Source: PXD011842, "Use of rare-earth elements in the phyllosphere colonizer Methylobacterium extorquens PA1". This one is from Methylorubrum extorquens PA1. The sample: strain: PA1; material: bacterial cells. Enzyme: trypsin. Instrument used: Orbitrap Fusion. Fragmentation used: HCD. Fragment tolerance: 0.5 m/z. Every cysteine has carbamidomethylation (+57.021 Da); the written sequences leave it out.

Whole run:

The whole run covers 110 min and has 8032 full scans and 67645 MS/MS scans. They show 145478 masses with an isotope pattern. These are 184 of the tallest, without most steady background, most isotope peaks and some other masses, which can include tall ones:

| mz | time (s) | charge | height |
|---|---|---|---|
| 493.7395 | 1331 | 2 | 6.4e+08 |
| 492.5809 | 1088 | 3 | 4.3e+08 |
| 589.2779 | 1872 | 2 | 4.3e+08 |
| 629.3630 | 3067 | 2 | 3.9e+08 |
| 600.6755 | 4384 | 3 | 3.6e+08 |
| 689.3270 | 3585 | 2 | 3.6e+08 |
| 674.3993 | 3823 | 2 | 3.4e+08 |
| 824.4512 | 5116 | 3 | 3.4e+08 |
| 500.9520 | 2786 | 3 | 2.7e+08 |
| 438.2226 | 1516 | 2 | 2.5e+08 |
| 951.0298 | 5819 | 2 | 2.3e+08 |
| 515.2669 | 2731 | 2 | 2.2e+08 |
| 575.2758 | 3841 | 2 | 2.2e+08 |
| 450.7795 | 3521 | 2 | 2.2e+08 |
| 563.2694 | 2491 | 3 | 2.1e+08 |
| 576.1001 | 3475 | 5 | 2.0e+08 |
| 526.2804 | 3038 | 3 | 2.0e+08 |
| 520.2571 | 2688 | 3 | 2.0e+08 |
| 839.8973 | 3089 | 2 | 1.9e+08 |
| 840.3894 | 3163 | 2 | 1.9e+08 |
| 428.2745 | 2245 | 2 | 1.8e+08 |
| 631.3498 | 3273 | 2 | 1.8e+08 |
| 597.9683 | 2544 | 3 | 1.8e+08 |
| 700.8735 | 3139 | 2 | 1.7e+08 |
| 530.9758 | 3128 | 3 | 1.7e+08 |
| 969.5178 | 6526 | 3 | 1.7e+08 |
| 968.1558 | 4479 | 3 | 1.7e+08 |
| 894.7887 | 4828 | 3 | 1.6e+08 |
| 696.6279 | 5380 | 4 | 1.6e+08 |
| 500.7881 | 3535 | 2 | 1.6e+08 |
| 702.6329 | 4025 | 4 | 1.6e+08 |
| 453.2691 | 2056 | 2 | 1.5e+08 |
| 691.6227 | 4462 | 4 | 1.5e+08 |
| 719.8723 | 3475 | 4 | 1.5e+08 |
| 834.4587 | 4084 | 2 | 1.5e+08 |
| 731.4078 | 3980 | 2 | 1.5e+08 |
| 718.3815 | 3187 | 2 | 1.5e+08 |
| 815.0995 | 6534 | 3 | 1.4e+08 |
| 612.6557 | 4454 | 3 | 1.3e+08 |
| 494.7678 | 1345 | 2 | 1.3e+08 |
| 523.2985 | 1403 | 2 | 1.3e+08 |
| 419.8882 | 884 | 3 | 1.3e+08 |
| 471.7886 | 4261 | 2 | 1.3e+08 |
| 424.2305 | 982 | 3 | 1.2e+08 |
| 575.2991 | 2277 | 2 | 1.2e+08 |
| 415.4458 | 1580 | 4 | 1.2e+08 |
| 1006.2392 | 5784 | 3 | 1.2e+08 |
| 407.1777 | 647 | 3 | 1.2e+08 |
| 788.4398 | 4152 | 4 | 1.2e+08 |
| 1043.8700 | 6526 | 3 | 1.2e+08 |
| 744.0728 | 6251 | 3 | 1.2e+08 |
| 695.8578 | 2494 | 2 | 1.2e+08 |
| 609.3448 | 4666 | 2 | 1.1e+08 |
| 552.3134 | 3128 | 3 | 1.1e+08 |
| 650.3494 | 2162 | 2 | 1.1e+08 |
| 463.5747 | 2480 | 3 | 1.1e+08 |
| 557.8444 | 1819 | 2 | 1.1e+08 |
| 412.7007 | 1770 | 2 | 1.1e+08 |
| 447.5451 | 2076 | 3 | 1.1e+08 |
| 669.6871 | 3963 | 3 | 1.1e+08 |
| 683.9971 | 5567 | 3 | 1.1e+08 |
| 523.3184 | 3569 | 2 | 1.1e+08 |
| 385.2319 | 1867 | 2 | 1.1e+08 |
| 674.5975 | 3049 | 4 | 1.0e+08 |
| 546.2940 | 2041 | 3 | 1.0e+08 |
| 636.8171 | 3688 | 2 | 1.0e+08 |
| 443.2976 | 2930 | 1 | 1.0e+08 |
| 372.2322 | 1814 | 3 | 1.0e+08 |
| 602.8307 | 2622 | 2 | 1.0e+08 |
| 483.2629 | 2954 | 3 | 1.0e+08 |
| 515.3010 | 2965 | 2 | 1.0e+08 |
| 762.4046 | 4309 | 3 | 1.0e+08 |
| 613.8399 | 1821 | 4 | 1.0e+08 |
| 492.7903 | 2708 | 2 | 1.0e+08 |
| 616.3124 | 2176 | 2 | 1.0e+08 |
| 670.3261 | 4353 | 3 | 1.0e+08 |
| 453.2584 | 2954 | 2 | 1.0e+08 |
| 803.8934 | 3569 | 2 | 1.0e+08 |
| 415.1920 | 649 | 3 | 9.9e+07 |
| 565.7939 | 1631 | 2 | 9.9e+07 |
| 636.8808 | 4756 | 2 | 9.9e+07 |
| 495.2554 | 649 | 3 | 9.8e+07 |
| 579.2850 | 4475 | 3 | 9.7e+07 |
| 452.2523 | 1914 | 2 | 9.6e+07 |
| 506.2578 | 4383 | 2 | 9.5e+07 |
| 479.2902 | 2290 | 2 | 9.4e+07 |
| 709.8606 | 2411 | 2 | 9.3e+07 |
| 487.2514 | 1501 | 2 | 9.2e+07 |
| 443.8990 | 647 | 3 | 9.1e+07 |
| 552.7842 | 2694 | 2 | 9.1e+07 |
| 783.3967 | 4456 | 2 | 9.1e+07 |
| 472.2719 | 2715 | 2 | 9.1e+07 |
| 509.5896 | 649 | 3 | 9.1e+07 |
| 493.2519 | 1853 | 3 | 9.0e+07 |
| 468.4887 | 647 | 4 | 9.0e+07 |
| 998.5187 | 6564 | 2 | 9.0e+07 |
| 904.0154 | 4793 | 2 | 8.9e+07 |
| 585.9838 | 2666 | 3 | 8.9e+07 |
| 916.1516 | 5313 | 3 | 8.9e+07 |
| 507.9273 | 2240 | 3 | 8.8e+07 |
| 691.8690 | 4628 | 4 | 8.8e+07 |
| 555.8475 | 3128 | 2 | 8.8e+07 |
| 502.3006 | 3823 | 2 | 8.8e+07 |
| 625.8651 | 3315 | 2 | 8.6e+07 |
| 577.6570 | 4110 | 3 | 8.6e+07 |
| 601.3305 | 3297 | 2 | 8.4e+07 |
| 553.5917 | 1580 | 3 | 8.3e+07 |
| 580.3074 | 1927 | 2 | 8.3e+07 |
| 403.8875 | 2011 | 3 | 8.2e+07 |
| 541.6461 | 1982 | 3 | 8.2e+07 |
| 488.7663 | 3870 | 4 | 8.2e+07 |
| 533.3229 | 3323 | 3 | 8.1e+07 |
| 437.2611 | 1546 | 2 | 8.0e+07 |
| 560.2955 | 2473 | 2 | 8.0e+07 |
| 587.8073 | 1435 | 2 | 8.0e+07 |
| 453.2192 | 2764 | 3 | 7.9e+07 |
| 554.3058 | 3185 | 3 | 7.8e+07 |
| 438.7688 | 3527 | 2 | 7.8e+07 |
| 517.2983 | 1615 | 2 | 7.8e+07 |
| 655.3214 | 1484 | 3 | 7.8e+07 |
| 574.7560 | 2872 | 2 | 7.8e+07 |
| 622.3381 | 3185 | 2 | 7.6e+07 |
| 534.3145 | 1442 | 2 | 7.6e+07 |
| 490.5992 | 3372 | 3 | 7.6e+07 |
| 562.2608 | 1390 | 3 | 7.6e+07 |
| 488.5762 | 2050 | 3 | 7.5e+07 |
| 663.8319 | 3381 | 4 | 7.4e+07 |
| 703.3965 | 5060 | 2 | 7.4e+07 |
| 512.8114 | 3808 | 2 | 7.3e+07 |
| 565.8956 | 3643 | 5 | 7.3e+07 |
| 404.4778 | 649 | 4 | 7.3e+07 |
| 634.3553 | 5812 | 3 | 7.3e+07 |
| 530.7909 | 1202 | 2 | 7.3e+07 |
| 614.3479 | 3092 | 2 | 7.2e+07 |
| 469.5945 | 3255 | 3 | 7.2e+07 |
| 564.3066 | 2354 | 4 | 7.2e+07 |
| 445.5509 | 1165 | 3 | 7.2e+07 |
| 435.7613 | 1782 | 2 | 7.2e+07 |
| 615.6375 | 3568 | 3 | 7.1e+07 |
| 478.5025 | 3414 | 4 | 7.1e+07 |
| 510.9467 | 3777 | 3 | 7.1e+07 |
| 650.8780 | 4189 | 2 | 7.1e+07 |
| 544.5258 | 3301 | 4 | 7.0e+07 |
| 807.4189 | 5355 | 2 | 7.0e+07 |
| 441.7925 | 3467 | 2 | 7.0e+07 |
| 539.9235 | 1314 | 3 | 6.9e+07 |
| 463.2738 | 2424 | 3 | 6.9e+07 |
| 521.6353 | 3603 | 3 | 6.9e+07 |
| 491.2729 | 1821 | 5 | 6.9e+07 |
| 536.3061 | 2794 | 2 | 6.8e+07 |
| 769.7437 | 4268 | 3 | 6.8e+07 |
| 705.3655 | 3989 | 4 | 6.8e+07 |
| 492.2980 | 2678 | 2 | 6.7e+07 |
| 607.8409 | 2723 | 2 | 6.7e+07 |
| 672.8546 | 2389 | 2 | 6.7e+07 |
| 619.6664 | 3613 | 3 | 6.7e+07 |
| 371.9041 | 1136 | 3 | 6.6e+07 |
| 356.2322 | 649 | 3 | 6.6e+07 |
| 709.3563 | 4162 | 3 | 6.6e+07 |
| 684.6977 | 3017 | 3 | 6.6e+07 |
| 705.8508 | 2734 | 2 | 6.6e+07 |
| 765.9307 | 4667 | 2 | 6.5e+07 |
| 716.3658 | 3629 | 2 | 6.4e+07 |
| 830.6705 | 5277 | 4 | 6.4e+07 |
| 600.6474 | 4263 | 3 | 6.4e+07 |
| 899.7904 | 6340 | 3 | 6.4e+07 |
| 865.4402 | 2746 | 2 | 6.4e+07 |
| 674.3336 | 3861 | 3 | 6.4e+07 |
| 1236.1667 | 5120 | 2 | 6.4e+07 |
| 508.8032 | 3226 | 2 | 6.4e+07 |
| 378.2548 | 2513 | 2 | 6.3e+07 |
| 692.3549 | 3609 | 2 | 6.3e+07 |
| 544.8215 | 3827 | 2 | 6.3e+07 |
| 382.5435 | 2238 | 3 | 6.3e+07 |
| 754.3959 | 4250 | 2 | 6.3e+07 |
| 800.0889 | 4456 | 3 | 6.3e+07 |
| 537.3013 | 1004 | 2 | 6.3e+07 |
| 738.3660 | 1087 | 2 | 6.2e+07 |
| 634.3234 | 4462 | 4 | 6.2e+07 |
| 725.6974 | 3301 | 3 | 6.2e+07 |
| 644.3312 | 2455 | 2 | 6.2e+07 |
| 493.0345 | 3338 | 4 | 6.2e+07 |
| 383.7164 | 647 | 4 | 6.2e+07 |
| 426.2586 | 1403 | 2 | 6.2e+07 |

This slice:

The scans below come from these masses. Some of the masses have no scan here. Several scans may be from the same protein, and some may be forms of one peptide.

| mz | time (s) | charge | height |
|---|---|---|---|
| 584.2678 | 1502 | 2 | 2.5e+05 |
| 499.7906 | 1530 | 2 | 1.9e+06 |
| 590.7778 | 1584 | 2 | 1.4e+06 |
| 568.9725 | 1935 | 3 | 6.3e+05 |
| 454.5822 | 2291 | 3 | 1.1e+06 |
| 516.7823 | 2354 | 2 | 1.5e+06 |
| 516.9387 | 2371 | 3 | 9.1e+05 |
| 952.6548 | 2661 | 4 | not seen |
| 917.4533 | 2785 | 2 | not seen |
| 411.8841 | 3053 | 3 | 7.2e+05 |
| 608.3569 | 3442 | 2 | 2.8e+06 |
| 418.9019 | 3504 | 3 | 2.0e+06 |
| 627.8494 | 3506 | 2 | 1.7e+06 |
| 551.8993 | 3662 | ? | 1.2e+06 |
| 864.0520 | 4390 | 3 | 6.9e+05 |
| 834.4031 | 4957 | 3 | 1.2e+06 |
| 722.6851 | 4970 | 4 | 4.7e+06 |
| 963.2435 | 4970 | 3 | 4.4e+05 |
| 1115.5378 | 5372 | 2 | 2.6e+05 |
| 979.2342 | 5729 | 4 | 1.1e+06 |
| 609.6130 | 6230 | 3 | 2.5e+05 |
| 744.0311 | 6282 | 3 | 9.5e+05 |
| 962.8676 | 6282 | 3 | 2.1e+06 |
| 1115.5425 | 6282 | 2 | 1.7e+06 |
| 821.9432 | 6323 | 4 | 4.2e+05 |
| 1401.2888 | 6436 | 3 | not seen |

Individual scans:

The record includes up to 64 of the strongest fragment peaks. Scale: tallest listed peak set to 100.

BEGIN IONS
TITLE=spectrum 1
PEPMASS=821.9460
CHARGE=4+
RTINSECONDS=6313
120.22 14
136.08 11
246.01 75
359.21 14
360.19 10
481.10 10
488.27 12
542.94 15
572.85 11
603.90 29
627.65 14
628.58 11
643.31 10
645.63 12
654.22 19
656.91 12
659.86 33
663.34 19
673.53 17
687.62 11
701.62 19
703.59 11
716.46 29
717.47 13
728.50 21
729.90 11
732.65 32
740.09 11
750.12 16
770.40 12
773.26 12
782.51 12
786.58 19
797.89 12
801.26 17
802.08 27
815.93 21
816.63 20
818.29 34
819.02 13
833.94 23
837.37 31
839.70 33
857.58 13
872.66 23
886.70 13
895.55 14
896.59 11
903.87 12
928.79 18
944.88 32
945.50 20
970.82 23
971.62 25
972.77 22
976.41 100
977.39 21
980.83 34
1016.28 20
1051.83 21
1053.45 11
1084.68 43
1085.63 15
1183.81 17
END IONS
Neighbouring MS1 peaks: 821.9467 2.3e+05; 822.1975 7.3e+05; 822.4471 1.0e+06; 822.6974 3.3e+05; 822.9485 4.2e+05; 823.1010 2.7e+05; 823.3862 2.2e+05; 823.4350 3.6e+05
Fragment ions:
976.41: y20^2 or y28^3
246.01: b2
1084.68: y10
980.83: b18^2
944.88: b17^2
971.62: y9
1051.83: b20^2
1016.28: b19^2
786.58: y7
701.62: b20^3
673.53: y6
1183.81: y11
542.94: y10^2
1085.63: y10 M+1
120.22: immonium F
359.21: b3
895.55: b16^2
857.58: y8
886.70: b16-18^2
782.51: b14^2
Rank 1: MNIPVFHDDQHGTAIIVAAAVLNALELAGKR (prob. 0.99)
Protein: NAD-dependent malic enzyme (dme, A0A1S1P810, Methylorubrum extorquens)

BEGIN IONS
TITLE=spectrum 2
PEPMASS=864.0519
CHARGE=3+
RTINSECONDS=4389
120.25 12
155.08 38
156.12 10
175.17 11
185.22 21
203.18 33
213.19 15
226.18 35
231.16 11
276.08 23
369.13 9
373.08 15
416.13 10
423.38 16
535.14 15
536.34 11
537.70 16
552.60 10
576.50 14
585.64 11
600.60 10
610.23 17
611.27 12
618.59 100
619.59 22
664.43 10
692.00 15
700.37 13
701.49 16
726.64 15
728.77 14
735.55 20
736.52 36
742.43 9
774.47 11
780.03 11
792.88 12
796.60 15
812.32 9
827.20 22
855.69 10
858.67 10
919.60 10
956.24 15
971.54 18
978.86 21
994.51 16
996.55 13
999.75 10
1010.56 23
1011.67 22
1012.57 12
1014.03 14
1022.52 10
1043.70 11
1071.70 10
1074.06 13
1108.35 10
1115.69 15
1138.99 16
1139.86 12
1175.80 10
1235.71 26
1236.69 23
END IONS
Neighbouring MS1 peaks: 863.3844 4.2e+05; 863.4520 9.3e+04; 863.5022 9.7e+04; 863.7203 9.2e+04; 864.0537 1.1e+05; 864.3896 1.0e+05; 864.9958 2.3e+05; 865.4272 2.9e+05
Fragment ions:
736.52: b15^2
185.22: b4^2 or y3^2
175.17: y1
774.47: b9
369.13: y3 or b4
Rank 1: HGSSSGSSSRYGQHGSGSRQ[Deamidated]SSGHGR isolated at M+2 (prob. 0.25); else HGSSSGSSSRYGQ[Deamidated]HGSGSRQSSGHGR isolated at M+2 (prob. 0.10); else none of these (prob. 0.65)
Protein: Hornerin (HRNR, Q86YZ3, Homo sapiens), a common contaminant, if the peptide is right

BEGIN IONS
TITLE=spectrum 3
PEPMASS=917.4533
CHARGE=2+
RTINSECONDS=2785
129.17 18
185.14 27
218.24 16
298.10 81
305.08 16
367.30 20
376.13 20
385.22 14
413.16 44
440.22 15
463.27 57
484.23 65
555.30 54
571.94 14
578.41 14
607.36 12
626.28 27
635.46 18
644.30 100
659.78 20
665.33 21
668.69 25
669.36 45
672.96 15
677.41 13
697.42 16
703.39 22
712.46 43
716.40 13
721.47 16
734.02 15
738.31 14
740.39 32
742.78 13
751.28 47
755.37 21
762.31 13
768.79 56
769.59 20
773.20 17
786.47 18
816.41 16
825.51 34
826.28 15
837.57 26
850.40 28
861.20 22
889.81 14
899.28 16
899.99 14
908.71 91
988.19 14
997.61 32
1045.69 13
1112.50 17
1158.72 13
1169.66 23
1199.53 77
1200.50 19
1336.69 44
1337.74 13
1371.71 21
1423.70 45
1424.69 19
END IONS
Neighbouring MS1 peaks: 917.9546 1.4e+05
Fragment ions:
908.71: precursor-18^2
298.10: b3
1199.53: y12
463.27: y5
768.79: y15^2
1423.70: y14
1336.69: y13
712.46: y14^2
825.51: y16^2
997.61: y10
850.40: y9
185.14: b2
837.57: b8
1169.66: b11
861.20: y17^2
665.33: y7
1371.71: b13
376.13: y4
1424.69: y14 M+1
1200.50: y12 M+1
129.17: y1-18
635.46: b6
1112.50: y11
218.24: y2
305.08: y3
578.41: y6
1337.74: y13 M+1
607.36: a6
Rank 1: IALLSHSDFGQSDSASAK (prob. 0.99)
Protein: NAD-dependent malic enzyme (dme, A0A1S1P810, Methylorubrum extorquens)

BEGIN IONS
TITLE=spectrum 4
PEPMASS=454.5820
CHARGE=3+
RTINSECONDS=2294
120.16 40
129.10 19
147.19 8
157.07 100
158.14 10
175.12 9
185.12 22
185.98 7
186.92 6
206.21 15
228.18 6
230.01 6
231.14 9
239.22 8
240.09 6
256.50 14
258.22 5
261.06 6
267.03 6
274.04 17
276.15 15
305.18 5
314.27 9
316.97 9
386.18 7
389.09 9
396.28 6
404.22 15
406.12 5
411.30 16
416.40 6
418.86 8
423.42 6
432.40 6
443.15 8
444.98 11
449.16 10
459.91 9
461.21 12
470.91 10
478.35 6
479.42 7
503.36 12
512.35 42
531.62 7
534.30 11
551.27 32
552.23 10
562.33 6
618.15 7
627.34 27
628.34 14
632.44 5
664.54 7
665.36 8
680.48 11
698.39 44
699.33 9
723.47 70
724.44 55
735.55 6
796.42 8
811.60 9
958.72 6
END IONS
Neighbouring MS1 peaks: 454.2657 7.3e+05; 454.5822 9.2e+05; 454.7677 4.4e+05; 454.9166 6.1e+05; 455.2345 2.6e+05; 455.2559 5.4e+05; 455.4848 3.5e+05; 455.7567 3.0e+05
Fragment ions:
157.07: y1-18
698.39: y6
512.35: y4
120.16: immonium F
551.27: b5
627.34: y5
129.10: b3^2
411.30: y3
404.22: b4
206.21: y3^2
276.15: b5^2
628.34: y5 M+1
534.30: b5-17
552.23: b5 M+1
470.91: y8-18^2
811.60: y7
175.12: y1
699.33: y6 M+1
314.27: y5^2 or y8-18^3
239.22: b3-18
664.54: b6
386.18: b4-18
735.55: b7
Rank 1: KGAFFLADTHVR (prob. 0.99)
Protein: NAD-dependent malic enzyme (dme, A0A1S1P810, Methylorubrum extorquens)

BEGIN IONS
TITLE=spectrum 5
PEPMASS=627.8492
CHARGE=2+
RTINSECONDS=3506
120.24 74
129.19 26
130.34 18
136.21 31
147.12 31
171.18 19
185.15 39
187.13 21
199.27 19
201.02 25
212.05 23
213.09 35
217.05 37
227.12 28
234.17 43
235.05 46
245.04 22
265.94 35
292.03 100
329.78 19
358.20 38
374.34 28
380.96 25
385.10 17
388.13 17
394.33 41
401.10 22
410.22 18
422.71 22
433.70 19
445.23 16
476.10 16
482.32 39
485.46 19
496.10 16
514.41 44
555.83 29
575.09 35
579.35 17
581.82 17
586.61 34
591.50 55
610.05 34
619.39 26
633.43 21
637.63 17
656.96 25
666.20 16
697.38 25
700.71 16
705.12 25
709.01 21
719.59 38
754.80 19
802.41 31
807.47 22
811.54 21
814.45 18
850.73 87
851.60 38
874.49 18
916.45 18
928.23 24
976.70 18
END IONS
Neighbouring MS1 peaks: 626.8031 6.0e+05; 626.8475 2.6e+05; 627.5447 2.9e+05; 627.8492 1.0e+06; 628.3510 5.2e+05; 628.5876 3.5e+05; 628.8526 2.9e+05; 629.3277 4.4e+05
Fragment ions:
292.03: b3
850.73: y7
120.24: immonium F
591.50: y5
234.17: y2
482.32: y8^2
851.60: y7 M+1
719.59: y6
147.12: y1
129.19: y1-18
874.49: b8
Rank 1: SGFIMKPLFSK (prob. 0.99)
Protein: NAD-dependent malic enzyme (dme, A0A1S1P810, Methylorubrum extorquens)

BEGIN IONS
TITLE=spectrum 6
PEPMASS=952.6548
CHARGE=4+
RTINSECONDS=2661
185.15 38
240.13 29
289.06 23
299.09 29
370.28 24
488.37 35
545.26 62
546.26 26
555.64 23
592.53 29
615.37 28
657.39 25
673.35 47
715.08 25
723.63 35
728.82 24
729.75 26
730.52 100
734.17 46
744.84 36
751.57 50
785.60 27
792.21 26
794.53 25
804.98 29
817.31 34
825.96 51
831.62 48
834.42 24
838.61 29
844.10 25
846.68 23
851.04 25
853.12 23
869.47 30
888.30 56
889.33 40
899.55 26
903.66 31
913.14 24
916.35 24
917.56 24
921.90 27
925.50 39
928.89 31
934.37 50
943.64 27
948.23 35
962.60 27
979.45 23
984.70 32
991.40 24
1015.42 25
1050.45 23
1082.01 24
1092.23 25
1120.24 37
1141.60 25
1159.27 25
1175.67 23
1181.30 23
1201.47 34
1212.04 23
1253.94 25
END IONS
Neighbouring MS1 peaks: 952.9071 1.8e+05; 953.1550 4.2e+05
Fragment ions: no assignments
Rank 1: no reliable match

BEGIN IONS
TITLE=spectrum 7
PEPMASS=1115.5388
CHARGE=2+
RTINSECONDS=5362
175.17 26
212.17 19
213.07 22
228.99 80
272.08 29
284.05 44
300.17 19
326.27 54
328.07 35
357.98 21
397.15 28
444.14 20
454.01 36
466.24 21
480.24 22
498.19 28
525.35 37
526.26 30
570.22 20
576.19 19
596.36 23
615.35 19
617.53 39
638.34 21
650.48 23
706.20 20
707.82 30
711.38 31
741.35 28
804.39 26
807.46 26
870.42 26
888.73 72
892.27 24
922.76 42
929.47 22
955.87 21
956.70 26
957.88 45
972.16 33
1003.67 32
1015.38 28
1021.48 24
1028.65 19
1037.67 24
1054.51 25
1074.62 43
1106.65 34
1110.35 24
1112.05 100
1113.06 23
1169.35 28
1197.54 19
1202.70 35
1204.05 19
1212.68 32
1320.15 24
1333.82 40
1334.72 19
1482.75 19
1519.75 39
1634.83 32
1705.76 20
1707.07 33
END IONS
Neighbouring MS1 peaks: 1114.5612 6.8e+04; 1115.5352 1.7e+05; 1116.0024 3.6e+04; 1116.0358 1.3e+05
Fragment ions:
888.73: y8
284.05: b3
1074.62: y10
1333.82: y12
617.53: y5
1519.75: y14
525.35: b5
1202.70: y11
1106.65: precursor-18^2
1003.67: y9
1634.83: y15
711.38: b7
397.15: b4
175.17: y1
596.36: b6
1705.76: y16
1482.75: b15-18
1334.72: y12 M+1
Rank 1: APDLQADGEMQADSALSELIR (prob. 0.99)
Protein: NAD-dependent malic enzyme (dme, A0A1S1P810, Methylorubrum extorquens)

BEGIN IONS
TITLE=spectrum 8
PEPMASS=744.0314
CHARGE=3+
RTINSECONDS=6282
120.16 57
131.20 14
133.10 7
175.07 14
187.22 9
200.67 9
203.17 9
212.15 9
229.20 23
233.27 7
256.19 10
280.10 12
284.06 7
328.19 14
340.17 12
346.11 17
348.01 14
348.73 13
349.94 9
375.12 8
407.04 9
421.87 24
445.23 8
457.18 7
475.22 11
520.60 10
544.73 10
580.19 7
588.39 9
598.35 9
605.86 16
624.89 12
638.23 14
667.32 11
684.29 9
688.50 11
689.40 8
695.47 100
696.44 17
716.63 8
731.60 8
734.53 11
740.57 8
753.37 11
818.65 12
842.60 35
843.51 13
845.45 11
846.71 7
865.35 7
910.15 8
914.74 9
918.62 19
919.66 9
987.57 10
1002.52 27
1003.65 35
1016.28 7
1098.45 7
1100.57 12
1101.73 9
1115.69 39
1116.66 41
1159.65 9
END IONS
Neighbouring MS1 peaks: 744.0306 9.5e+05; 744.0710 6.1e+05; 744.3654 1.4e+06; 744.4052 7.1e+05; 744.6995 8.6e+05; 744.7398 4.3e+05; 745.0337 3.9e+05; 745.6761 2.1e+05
Fragment ions:
695.47: y5
120.16: immonium F
1115.69: y8
842.60: y6
1002.52: y7
421.87: y6^2
696.44: y5 M+1
605.86: b11-18^2
175.07: y1 or a2
843.51: y6 M+1
203.17: b2
598.35: y4
1016.28: b9
Rank 1: SDFPNQVNNVLCFPYIFR (prob. 0.99)
Protein: NAD-dependent malic enzyme (dme, A0A1S1P810, Methylorubrum extorquens)

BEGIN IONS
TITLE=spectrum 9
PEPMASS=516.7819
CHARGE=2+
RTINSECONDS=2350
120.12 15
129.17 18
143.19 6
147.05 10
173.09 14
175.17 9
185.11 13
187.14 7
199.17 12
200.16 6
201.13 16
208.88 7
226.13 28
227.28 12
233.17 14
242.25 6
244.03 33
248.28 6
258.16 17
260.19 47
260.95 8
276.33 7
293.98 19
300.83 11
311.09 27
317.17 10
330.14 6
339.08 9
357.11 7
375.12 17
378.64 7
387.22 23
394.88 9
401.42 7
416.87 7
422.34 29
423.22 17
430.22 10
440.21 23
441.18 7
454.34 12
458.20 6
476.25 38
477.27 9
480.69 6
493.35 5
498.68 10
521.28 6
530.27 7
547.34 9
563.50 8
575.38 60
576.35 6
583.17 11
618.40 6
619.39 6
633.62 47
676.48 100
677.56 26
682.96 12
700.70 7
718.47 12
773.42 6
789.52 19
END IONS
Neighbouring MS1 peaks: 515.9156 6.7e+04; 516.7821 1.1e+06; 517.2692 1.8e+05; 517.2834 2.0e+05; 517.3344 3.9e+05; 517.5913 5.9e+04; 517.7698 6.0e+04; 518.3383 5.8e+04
Fragment ions:
676.48: y6
575.38: y5
260.19: y2
476.25: y4
244.03: b2
226.13: b2-18
677.56: y6 M+1
440.21: b4-18
789.52: y7
129.17: y1-18
375.12: y3
147.05: y1
477.27: y4 M+1
773.42: b7
576.35: y5 M+1
242.25: y2-18
Rank 1: ENITVTDIK (prob. 0.99)
Protein: NAD-dependent malic enzyme (dme, A0A1S1P810, Methylorubrum extorquens)

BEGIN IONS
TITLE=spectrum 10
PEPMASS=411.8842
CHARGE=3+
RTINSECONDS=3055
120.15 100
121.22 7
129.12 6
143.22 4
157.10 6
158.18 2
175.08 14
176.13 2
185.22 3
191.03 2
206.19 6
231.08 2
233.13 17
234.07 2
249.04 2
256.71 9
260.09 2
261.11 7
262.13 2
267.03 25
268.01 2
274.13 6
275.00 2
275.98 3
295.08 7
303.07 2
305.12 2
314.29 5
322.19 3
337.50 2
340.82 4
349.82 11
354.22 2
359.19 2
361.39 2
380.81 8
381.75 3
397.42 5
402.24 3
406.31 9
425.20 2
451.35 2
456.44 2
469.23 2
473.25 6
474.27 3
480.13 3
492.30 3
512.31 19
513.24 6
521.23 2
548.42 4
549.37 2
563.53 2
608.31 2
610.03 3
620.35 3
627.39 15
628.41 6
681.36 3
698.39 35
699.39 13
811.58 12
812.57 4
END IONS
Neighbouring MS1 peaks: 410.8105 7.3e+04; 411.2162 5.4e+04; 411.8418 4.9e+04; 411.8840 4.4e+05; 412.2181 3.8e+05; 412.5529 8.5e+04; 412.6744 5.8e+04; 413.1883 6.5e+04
Against scan 4, this peptide measures about 128.09 Da lighter. The peaks in common include scan 4's y1, y3^2, y4, y5, y6 and y7.
Fragment ions:
120.15: immonium F
698.39: y6
512.31: y4
627.39: y5
175.08: y1
699.39: y6 M+1
811.58: y7
349.82: y6^2
406.31: y7^2
256.71: y4^2
206.19: y3^2
129.12: b2
513.24: y4 M+1
628.41: y5 M+1
157.10: y1-18
274.13: y2
812.57: y7 M+1
Rank 1: GAFFLADTHVR (prob. 0.99)
Protein: NAD-dependent malic enzyme (dme, A0A1S1P810, Methylorubrum extorquens)

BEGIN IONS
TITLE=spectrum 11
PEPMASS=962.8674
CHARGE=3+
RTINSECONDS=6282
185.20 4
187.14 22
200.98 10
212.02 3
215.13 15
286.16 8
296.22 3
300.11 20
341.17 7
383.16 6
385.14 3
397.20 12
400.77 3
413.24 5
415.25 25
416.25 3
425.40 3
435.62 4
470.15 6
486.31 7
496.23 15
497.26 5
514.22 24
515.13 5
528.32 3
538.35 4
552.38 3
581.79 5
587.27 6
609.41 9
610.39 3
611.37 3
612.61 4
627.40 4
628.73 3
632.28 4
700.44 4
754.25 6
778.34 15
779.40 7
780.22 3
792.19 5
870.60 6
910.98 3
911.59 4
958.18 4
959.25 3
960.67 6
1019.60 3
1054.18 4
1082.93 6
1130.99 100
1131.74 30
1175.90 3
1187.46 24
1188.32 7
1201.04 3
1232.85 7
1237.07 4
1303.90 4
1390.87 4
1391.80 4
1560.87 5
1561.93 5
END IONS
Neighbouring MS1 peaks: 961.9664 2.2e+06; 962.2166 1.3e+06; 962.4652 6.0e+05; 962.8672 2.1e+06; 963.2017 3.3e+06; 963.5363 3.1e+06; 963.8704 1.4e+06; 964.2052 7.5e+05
Fragment ions:
1130.99: y22^2
415.25: b4
1187.46: y23^2
514.22: b5
187.14: a2
215.13: b2
778.34: y6
496.23: b5-18
397.20: b4-18
609.41: b6-18
286.16: b3
779.40: y6 M+1
486.31: a5
341.17: y5^2
960.67: y18^2
1561.93: y15 M+1
497.26: b5-18 M+1
515.13: b5 M+1
1560.87: y15
627.40: b6
1391.80: y13 M+1
1390.87: y13
416.25: b4 M+1
1019.60: y8
552.38: y4
910.98: y17^2
610.39: b6-18 M+1
Rank 1: TLAEVIPGADVFIGLSAGGVLKPEYLEK (prob. 0.99)
Protein: NAD-dependent malic enzyme (dme, A0A1S1P810, Methylorubrum extorquens)

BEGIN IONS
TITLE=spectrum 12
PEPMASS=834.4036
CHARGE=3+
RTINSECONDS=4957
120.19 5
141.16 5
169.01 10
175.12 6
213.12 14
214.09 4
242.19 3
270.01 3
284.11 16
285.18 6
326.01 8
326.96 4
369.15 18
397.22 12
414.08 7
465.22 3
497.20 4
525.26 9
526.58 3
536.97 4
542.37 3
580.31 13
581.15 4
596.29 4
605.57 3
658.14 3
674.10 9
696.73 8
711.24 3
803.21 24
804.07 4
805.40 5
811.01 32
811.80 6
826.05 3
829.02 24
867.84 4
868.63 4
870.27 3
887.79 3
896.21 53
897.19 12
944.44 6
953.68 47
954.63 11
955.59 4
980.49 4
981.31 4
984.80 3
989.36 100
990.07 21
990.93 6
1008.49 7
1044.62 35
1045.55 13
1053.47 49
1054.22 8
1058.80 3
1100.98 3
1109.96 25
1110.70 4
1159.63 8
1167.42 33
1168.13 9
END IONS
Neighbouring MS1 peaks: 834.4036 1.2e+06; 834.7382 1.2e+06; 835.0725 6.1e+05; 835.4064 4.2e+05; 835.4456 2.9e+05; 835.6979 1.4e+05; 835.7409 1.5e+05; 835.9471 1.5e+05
Compared with scan 7, the neutral mass is about 271.13 Da heavier. Shared peaks include that scan's b3, b4, b5, b6, b7 and y1. Shifted by that mass: that scan's y8 to 1159.63 (y10 here).
Fragment ions:
989.36: y18^2
896.21: y16^2
1053.47: y19^2
953.68: y17^2
1167.42: y21^2
811.01: y22^3
1109.96: y20^2
803.21: y14^2
369.15: a4
284.11: b3
580.31: y10^2
397.22: b4
169.01: b2
525.26: b5
1159.63: y10
175.12: y1
944.44: y17-18^2
141.16: a2
596.29: b6
536.97: y9^2
711.24: b7
542.37: y4-17
Rank 1: APDLQADGEMQADSALSELIRDR (prob. 0.99)
Protein: NAD-dependent malic enzyme (dme, A0A1S1P810, Methylorubrum extorquens)

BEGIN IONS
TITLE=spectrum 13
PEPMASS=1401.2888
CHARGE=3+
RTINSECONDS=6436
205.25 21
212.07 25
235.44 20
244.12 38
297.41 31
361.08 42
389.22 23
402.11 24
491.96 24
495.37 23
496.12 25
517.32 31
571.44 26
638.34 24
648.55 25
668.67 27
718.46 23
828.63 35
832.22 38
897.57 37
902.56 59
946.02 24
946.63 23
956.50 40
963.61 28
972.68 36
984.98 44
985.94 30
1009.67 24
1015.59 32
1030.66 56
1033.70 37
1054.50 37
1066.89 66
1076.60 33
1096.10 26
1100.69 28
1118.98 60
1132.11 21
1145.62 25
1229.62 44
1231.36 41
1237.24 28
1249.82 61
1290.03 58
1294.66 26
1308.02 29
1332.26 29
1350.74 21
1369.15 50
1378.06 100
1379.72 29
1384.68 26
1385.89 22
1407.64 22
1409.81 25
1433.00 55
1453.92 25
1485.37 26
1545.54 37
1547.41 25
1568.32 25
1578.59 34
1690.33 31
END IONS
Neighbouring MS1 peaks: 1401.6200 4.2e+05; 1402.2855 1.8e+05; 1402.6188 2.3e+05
Fragment ions: no assignments
Rank 1: no peptide assigned

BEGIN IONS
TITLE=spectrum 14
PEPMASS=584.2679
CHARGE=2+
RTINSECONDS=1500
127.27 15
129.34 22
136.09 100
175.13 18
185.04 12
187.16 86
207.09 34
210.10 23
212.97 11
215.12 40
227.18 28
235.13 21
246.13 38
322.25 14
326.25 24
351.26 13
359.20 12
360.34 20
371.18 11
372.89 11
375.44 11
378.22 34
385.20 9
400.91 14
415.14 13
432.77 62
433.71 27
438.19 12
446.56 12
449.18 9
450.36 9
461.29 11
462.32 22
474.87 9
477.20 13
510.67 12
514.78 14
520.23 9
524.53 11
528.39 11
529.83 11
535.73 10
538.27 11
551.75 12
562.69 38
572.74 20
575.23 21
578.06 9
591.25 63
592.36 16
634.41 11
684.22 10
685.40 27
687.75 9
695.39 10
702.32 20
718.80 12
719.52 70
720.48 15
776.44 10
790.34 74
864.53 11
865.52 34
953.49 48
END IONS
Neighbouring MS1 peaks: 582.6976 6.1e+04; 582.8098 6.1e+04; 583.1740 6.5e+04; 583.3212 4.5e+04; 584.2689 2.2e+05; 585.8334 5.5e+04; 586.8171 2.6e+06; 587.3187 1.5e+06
Fragment ions:
136.09: immonium Y
187.16: a2
790.34: y7
719.52: y6
591.25: y5
953.49: y8
215.12: b2
246.13: y2
378.22: b3
462.32: y4
575.23: precursor-18^2
360.34: y6^2 or b3-18
702.32: y6-17
175.13: y1
592.36: y5 M+1
720.48: y6 M+1
477.20: y8^2
449.18: b4
Rank 1: DVYAQETDAR (prob. 0.99)
Protein: NAD-dependent malic enzyme (dme, A0A1S1P810, Methylorubrum extorquens)

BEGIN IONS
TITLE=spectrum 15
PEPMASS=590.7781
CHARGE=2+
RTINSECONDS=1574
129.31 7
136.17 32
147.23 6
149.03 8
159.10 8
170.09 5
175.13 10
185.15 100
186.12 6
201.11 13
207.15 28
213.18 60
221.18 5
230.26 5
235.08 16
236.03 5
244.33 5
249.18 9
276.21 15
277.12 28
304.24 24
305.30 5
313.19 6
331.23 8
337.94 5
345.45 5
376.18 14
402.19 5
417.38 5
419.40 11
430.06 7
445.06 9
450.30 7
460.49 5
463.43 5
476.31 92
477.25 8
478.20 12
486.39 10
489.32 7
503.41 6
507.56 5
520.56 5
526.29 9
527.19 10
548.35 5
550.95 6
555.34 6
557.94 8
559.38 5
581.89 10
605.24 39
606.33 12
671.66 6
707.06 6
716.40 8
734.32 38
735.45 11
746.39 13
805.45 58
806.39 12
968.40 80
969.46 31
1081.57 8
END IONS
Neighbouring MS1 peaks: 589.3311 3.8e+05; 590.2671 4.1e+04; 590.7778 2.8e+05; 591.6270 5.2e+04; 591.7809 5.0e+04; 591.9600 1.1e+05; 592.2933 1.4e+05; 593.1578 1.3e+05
Fragment ions:
185.15: a2
968.40: y8
213.18: b2
805.45: y7
605.24: y5
734.32: y6
136.17: immonium Y
969.46: y8 M+1
304.24: y2
376.18: b3
806.39: y7 M+1
606.33: y5 M+1
735.45: y6 M+1
419.40: y3 or a4
581.89: precursor-18^2
175.13: y1
1081.57: y9
716.40: y6-18
402.19: y3-17
Rank 1: VIYAEGEDER (prob. 0.99)
Protein: NAD-dependent malic enzyme (dme, A0A1S1P810, Methylorubrum extorquens)

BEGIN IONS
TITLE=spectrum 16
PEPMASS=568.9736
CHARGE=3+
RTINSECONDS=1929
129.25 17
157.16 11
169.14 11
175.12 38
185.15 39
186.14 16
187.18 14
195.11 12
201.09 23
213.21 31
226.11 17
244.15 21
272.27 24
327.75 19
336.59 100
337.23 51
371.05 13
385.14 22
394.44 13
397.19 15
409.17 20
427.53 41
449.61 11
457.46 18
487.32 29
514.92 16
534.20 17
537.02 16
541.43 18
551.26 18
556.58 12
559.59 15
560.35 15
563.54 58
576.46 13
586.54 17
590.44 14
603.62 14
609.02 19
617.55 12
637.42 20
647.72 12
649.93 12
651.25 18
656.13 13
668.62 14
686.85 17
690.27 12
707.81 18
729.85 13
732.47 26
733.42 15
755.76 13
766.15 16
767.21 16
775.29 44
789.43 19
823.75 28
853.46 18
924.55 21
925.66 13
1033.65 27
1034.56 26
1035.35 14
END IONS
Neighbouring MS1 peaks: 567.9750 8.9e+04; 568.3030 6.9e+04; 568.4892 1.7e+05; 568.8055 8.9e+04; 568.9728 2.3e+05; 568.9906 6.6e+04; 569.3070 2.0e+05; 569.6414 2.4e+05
Fragment ions:
336.59: y5^2
775.29: y13^2
185.15: b3^2
175.12: y1
487.32: y8^2
1033.65: b9
732.47: b6
789.43: b7
766.15: b13^2 or y13-18^2
733.42: b6 M+1
394.44: y6^2
157.16: y1-18
Rank 1: RVIYAEGEDERVLR (prob. 0.99)
Protein: NAD-dependent malic enzyme (dme, A0A1S1P810, Methylorubrum extorquens)

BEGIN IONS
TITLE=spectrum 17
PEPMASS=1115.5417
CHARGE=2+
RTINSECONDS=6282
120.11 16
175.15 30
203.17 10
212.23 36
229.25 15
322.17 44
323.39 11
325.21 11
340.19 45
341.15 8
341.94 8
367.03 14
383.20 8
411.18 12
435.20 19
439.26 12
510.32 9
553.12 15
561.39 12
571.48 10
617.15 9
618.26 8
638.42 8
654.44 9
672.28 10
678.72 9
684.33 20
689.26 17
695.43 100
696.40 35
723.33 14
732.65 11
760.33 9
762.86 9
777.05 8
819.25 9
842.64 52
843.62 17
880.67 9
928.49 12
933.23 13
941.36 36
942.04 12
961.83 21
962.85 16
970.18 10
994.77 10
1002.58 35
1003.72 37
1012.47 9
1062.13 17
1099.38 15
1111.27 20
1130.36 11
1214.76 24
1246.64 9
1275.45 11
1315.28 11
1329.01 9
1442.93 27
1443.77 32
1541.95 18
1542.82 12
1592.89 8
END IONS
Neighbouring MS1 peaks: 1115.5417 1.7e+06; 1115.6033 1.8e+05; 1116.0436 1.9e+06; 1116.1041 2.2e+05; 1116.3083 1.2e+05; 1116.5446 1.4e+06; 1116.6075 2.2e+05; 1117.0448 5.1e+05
The same neutral mass as scan 8, in a different charge state and at about the same time. The peaks in common include that scan's b2, y5, y6 and y7.
Fragment ions:
695.43: y5
842.64: y6
322.17: y2 or a3
941.36: y15^2
696.40: y5 M+1
1002.58: y7
175.15: y1 or a2
1442.93: y11
1214.76: y9
435.20: y3
1541.95: y12
843.62: y6 M+1
689.26: b6
120.11: immonium F
1542.82: y12 M+1
561.39: b5
672.28: b6-17
203.17: b2
760.33: a7
Rank 1: SDFPNQVNNVLCFPYIFR (prob. 0.99)
Protein: NAD-dependent malic enzyme (dme, A0A1S1P810, Methylorubrum extorquens)

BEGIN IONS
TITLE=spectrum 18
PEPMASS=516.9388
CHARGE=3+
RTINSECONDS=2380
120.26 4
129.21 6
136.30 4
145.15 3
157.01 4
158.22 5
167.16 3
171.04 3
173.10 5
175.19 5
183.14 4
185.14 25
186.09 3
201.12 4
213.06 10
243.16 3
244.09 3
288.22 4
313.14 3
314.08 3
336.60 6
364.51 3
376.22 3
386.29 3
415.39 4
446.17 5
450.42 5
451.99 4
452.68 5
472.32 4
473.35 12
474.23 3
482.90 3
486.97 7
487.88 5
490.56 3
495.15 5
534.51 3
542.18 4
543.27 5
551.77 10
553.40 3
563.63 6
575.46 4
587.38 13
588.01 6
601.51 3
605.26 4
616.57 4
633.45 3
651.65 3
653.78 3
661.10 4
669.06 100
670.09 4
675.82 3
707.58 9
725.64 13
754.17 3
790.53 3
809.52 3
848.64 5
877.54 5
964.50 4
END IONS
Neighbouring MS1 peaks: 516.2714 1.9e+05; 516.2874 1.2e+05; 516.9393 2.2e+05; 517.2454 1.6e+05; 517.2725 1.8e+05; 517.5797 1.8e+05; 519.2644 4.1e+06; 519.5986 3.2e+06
Relative to scan 15, the neutral mass is about 368.25 Da heavier. The peaks in common include that scan's b2, b3 and y1.
Fragment ions:
669.06: y11^2
185.14: a2
725.64: y12^2
587.38: y10^2
551.77: y9^2
213.06: b2
175.19: y1
288.22: y2
633.45: b6
376.22: b3
Rank 1: VIYAEGEDERVLR (prob. 0.99)
Protein: NAD-dependent malic enzyme (dme, A0A1S1P810, Methylorubrum extorquens)

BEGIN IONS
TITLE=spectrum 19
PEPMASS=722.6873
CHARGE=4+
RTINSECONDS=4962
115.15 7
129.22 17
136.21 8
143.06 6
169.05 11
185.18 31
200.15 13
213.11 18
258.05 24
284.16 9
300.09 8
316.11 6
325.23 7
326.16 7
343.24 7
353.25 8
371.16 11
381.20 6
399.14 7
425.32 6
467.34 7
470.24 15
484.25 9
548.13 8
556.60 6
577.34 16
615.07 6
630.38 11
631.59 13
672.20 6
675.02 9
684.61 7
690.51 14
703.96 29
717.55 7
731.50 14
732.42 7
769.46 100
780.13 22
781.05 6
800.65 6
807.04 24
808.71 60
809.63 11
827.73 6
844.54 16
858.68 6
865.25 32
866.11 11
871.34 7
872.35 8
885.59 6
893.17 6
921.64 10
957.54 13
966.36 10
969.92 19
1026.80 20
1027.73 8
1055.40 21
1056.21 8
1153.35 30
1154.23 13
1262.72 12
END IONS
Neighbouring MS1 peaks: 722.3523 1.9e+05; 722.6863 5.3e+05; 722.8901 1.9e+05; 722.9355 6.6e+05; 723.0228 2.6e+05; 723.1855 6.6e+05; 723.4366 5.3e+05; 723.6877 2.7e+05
Fragment ions:
769.46: y23^3
808.71: y16^2
865.25: y17^2
185.18: a2
1153.35: y23^2
703.96: y21^3
807.04: y24^3
780.13: y15^2
1055.40: y21^2
1026.80: y20^2
213.11: b2
844.54: y8
577.34: y17^3
470.24: b5
731.50: y7 or y14^2
200.15: b4^2
957.54: y9
1262.72: y12
630.38: y6
966.36: b20^2
921.64: y18^2
284.16: b3
399.14: b4
381.20: b4-18
Rank 1: VLADALPVGPLLIGPAKPAHILTPSVTAR (prob. 0.99)
Protein: NAD-dependent malic enzyme (dme, A0A1S1P810, Methylorubrum extorquens)

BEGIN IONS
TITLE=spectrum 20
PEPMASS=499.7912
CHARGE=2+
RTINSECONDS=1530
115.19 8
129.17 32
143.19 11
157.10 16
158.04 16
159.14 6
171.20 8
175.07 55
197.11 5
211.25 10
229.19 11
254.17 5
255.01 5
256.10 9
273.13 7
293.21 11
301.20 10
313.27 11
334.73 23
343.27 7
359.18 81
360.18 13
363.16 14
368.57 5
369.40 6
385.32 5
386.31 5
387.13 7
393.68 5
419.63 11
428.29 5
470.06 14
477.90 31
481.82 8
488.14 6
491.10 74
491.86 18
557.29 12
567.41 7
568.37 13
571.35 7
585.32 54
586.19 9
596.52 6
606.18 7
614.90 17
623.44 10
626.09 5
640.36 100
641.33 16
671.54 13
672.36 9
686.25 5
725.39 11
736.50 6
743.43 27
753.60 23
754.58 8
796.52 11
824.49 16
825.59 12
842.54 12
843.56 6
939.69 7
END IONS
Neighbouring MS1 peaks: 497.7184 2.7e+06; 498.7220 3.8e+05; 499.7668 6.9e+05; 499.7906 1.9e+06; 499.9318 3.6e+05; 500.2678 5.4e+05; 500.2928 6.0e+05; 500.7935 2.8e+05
Fragment ions:
640.36: b6
359.18: y3
491.10: precursor-18^2
175.07: y1
129.17: a1
753.60: b7
157.10: y1-18
641.33: b6 M+1
824.49: b8
360.18: y3 M+1
842.54: y8
796.52: a8
623.44: b6-17
754.58: b7 M+1
571.35: y5
843.56: y8 M+1
736.50: b7-17
197.11: b2-17
428.29: b4
Rank 1: RGITPDLAR (prob. 0.99)
Protein: NAD-dependent malic enzyme (dme, A0A1S1P810, Methylorubrum extorquens)

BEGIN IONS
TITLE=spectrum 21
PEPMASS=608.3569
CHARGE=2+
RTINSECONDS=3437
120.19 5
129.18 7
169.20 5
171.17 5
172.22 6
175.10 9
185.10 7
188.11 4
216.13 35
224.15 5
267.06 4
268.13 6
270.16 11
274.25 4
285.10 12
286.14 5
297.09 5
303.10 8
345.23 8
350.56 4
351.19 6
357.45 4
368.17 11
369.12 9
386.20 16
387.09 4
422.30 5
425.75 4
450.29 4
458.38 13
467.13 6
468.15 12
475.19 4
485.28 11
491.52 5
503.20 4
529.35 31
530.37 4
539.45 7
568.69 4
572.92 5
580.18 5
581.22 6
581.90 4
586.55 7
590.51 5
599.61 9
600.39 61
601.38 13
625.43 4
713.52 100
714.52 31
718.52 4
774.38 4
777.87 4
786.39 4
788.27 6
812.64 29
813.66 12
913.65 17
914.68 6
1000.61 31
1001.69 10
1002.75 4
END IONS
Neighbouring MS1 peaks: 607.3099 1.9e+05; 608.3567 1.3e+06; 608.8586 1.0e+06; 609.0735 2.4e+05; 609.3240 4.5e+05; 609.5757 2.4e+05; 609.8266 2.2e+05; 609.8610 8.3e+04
Fragment ions:
713.52: y7
600.39: y6
216.13: b2
1000.61: y10
529.35: y5
714.52: y7 M+1
812.64: y8
913.65: y9
386.20: b4-18
458.38: y4
601.38: y6 M+1
285.10: b3-18
813.66: y8 M+1
485.28: b5-18
1001.69: y10 M+1
175.10: y1
599.61: precursor-18^2
345.23: y3
303.10: b3
914.68: y9 M+1
503.20: b5
475.19: a5
274.25: y2
188.11: a2
530.37: y5 M+1
Rank 1: TNSTVIAALAVR (prob. 0.99)
Protein: NAD-dependent malic enzyme (dme, A0A1S1P810, Methylorubrum extorquens)

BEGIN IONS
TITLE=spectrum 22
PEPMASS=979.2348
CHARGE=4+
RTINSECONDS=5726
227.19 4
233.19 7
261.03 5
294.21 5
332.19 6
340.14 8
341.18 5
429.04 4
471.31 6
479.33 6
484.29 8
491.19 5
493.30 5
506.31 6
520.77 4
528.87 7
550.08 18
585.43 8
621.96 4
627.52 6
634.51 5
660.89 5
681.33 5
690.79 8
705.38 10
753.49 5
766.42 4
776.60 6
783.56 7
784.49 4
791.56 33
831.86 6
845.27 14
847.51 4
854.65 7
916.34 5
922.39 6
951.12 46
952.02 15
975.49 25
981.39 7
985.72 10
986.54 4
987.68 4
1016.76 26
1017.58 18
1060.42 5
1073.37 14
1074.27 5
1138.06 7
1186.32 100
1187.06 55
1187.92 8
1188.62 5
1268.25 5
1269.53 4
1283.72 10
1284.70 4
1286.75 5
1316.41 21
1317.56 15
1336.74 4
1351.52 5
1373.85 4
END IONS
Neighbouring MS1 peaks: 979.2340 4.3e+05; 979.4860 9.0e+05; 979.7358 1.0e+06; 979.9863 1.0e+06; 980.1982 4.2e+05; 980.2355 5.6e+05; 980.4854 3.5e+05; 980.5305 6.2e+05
Fragment ions:
1186.32: y21^2
951.12: y17^2
1016.76: y18^2
1316.41: y23^2
550.08: b10^2
845.27: y15^2
1073.37: y19^2
1283.72: b12
985.72: b9
585.43: b11^2
690.79: b13^2
783.56: b7
332.19: b3
493.30: y4
986.54: b9 M+1
1284.70: b12 M+1
784.49: b7 M+1
766.42: b7-17
Rank 1: MAEKPLIMALANPYPEIMPDLAEQARPDAMICTGR (prob. 0.90)
Protein: NAD-dependent malic enzyme (dme, A0A1S1P810, Methylorubrum extorquens)

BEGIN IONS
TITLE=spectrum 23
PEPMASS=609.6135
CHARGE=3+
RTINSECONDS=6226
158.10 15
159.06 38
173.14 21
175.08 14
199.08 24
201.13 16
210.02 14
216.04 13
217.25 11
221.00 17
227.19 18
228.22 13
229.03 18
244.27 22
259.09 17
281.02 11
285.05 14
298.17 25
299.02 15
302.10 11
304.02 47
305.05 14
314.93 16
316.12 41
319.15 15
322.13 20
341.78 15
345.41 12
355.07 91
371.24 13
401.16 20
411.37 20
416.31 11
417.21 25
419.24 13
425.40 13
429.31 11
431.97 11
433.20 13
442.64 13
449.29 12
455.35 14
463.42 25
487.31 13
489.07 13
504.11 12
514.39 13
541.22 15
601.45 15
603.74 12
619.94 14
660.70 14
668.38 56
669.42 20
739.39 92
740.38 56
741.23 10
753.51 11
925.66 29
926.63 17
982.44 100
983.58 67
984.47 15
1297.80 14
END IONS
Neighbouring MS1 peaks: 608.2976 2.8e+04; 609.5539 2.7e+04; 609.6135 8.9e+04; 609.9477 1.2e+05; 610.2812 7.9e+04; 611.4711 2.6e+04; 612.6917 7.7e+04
Fragment ions:
355.07: b4-18
316.12: b3
463.42: y5
298.17: b3-18
229.03: b2
201.13: a2
541.22: b12^2
158.10: y1-17
319.15: y3
175.08: y1
603.74: precursor-18^3
302.10: y3-17
Rank 1: [Carbamyl]-QGSGSGQSPGHGQRGSGSR (prob. 0.35); else none of these (prob. 0.65)
Protein: Hornerin (HRNR, Q86YZ3, Homo sapiens), a common contaminant, if the peptide is right

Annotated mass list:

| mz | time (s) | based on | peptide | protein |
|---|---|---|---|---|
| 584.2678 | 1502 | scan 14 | DVYAQETDAR | dme |
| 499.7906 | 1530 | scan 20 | RGITPDLAR | dme |
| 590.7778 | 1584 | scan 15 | VIYAEGEDER | dme |
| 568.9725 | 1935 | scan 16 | RVIYAEGEDERVLR | dme |
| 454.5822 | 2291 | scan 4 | KGAFFLADTHVR | dme |
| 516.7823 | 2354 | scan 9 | ENITVTDIK | dme |
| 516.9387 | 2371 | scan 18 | VIYAEGEDERVLR | dme |
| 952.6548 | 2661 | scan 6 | no label | - |
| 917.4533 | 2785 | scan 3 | IALLSHSDFGQSDSASAK | dme |
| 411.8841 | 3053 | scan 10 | GAFFLADTHVR | dme |
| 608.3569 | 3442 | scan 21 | TNSTVIAALAVR | dme |
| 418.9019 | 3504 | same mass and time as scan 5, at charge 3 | SGFIMKPLFSK | dme |
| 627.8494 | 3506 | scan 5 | SGFIMKPLFSK | dme |
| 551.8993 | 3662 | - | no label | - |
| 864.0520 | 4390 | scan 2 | HGSSSGSSSRYGQHGSGSRQ[Deamidated]SSGHGR isolated at M+2 (only a guess) | HRNR of Homo sapiens, a contaminant, if the peptide is right |
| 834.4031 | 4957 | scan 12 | APDLQADGEMQADSALSELIRDR | dme |
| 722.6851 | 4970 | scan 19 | VLADALPVGPLLIGPAKPAHILTPSVTAR | dme |
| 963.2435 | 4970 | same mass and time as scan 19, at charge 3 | VLADALPVGPLLIGPAKPAHILTPSVTAR | dme |
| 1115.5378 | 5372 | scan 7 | APDLQADGEMQADSALSELIR | dme |
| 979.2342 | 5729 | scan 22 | MAEKPLIMALANPYPEIMPDLAEQARPDAMICTGR | dme |
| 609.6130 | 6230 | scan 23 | [Carbamyl]-QGSGSGQSPGHGQRGSGSR (only a guess) | HRNR of Homo sapiens, a contaminant, if the peptide is right |
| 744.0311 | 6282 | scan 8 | SDFPNQVNNVLCFPYIFR | dme |
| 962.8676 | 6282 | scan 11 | TLAEVIPGADVFIGLSAGGVLKPEYLEK | dme |
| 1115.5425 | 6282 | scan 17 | SDFPNQVNNVLCFPYIFR | dme |
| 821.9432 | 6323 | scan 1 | MNIPVFHDDQHGTAIIVAAAVLNALELAGKR | dme |
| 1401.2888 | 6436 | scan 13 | no label | - |

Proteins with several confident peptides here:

- Scans 1, 3, 4, 5, 7, 8, 9, 10, 11, 12, 14, 15, 16, 17, 18, 19, 20, 21 and 22: 18 peptides of NAD-dependent malic enzyme (dme, A0A1S1P810, Methylorubrum extorquens). These scans cover residues 158-188, 218-226, 242-332, 430-440, 447-460, 524-532, 537-548, 593-604, 632-649, 662-684 and 715-743 of its 777 residues.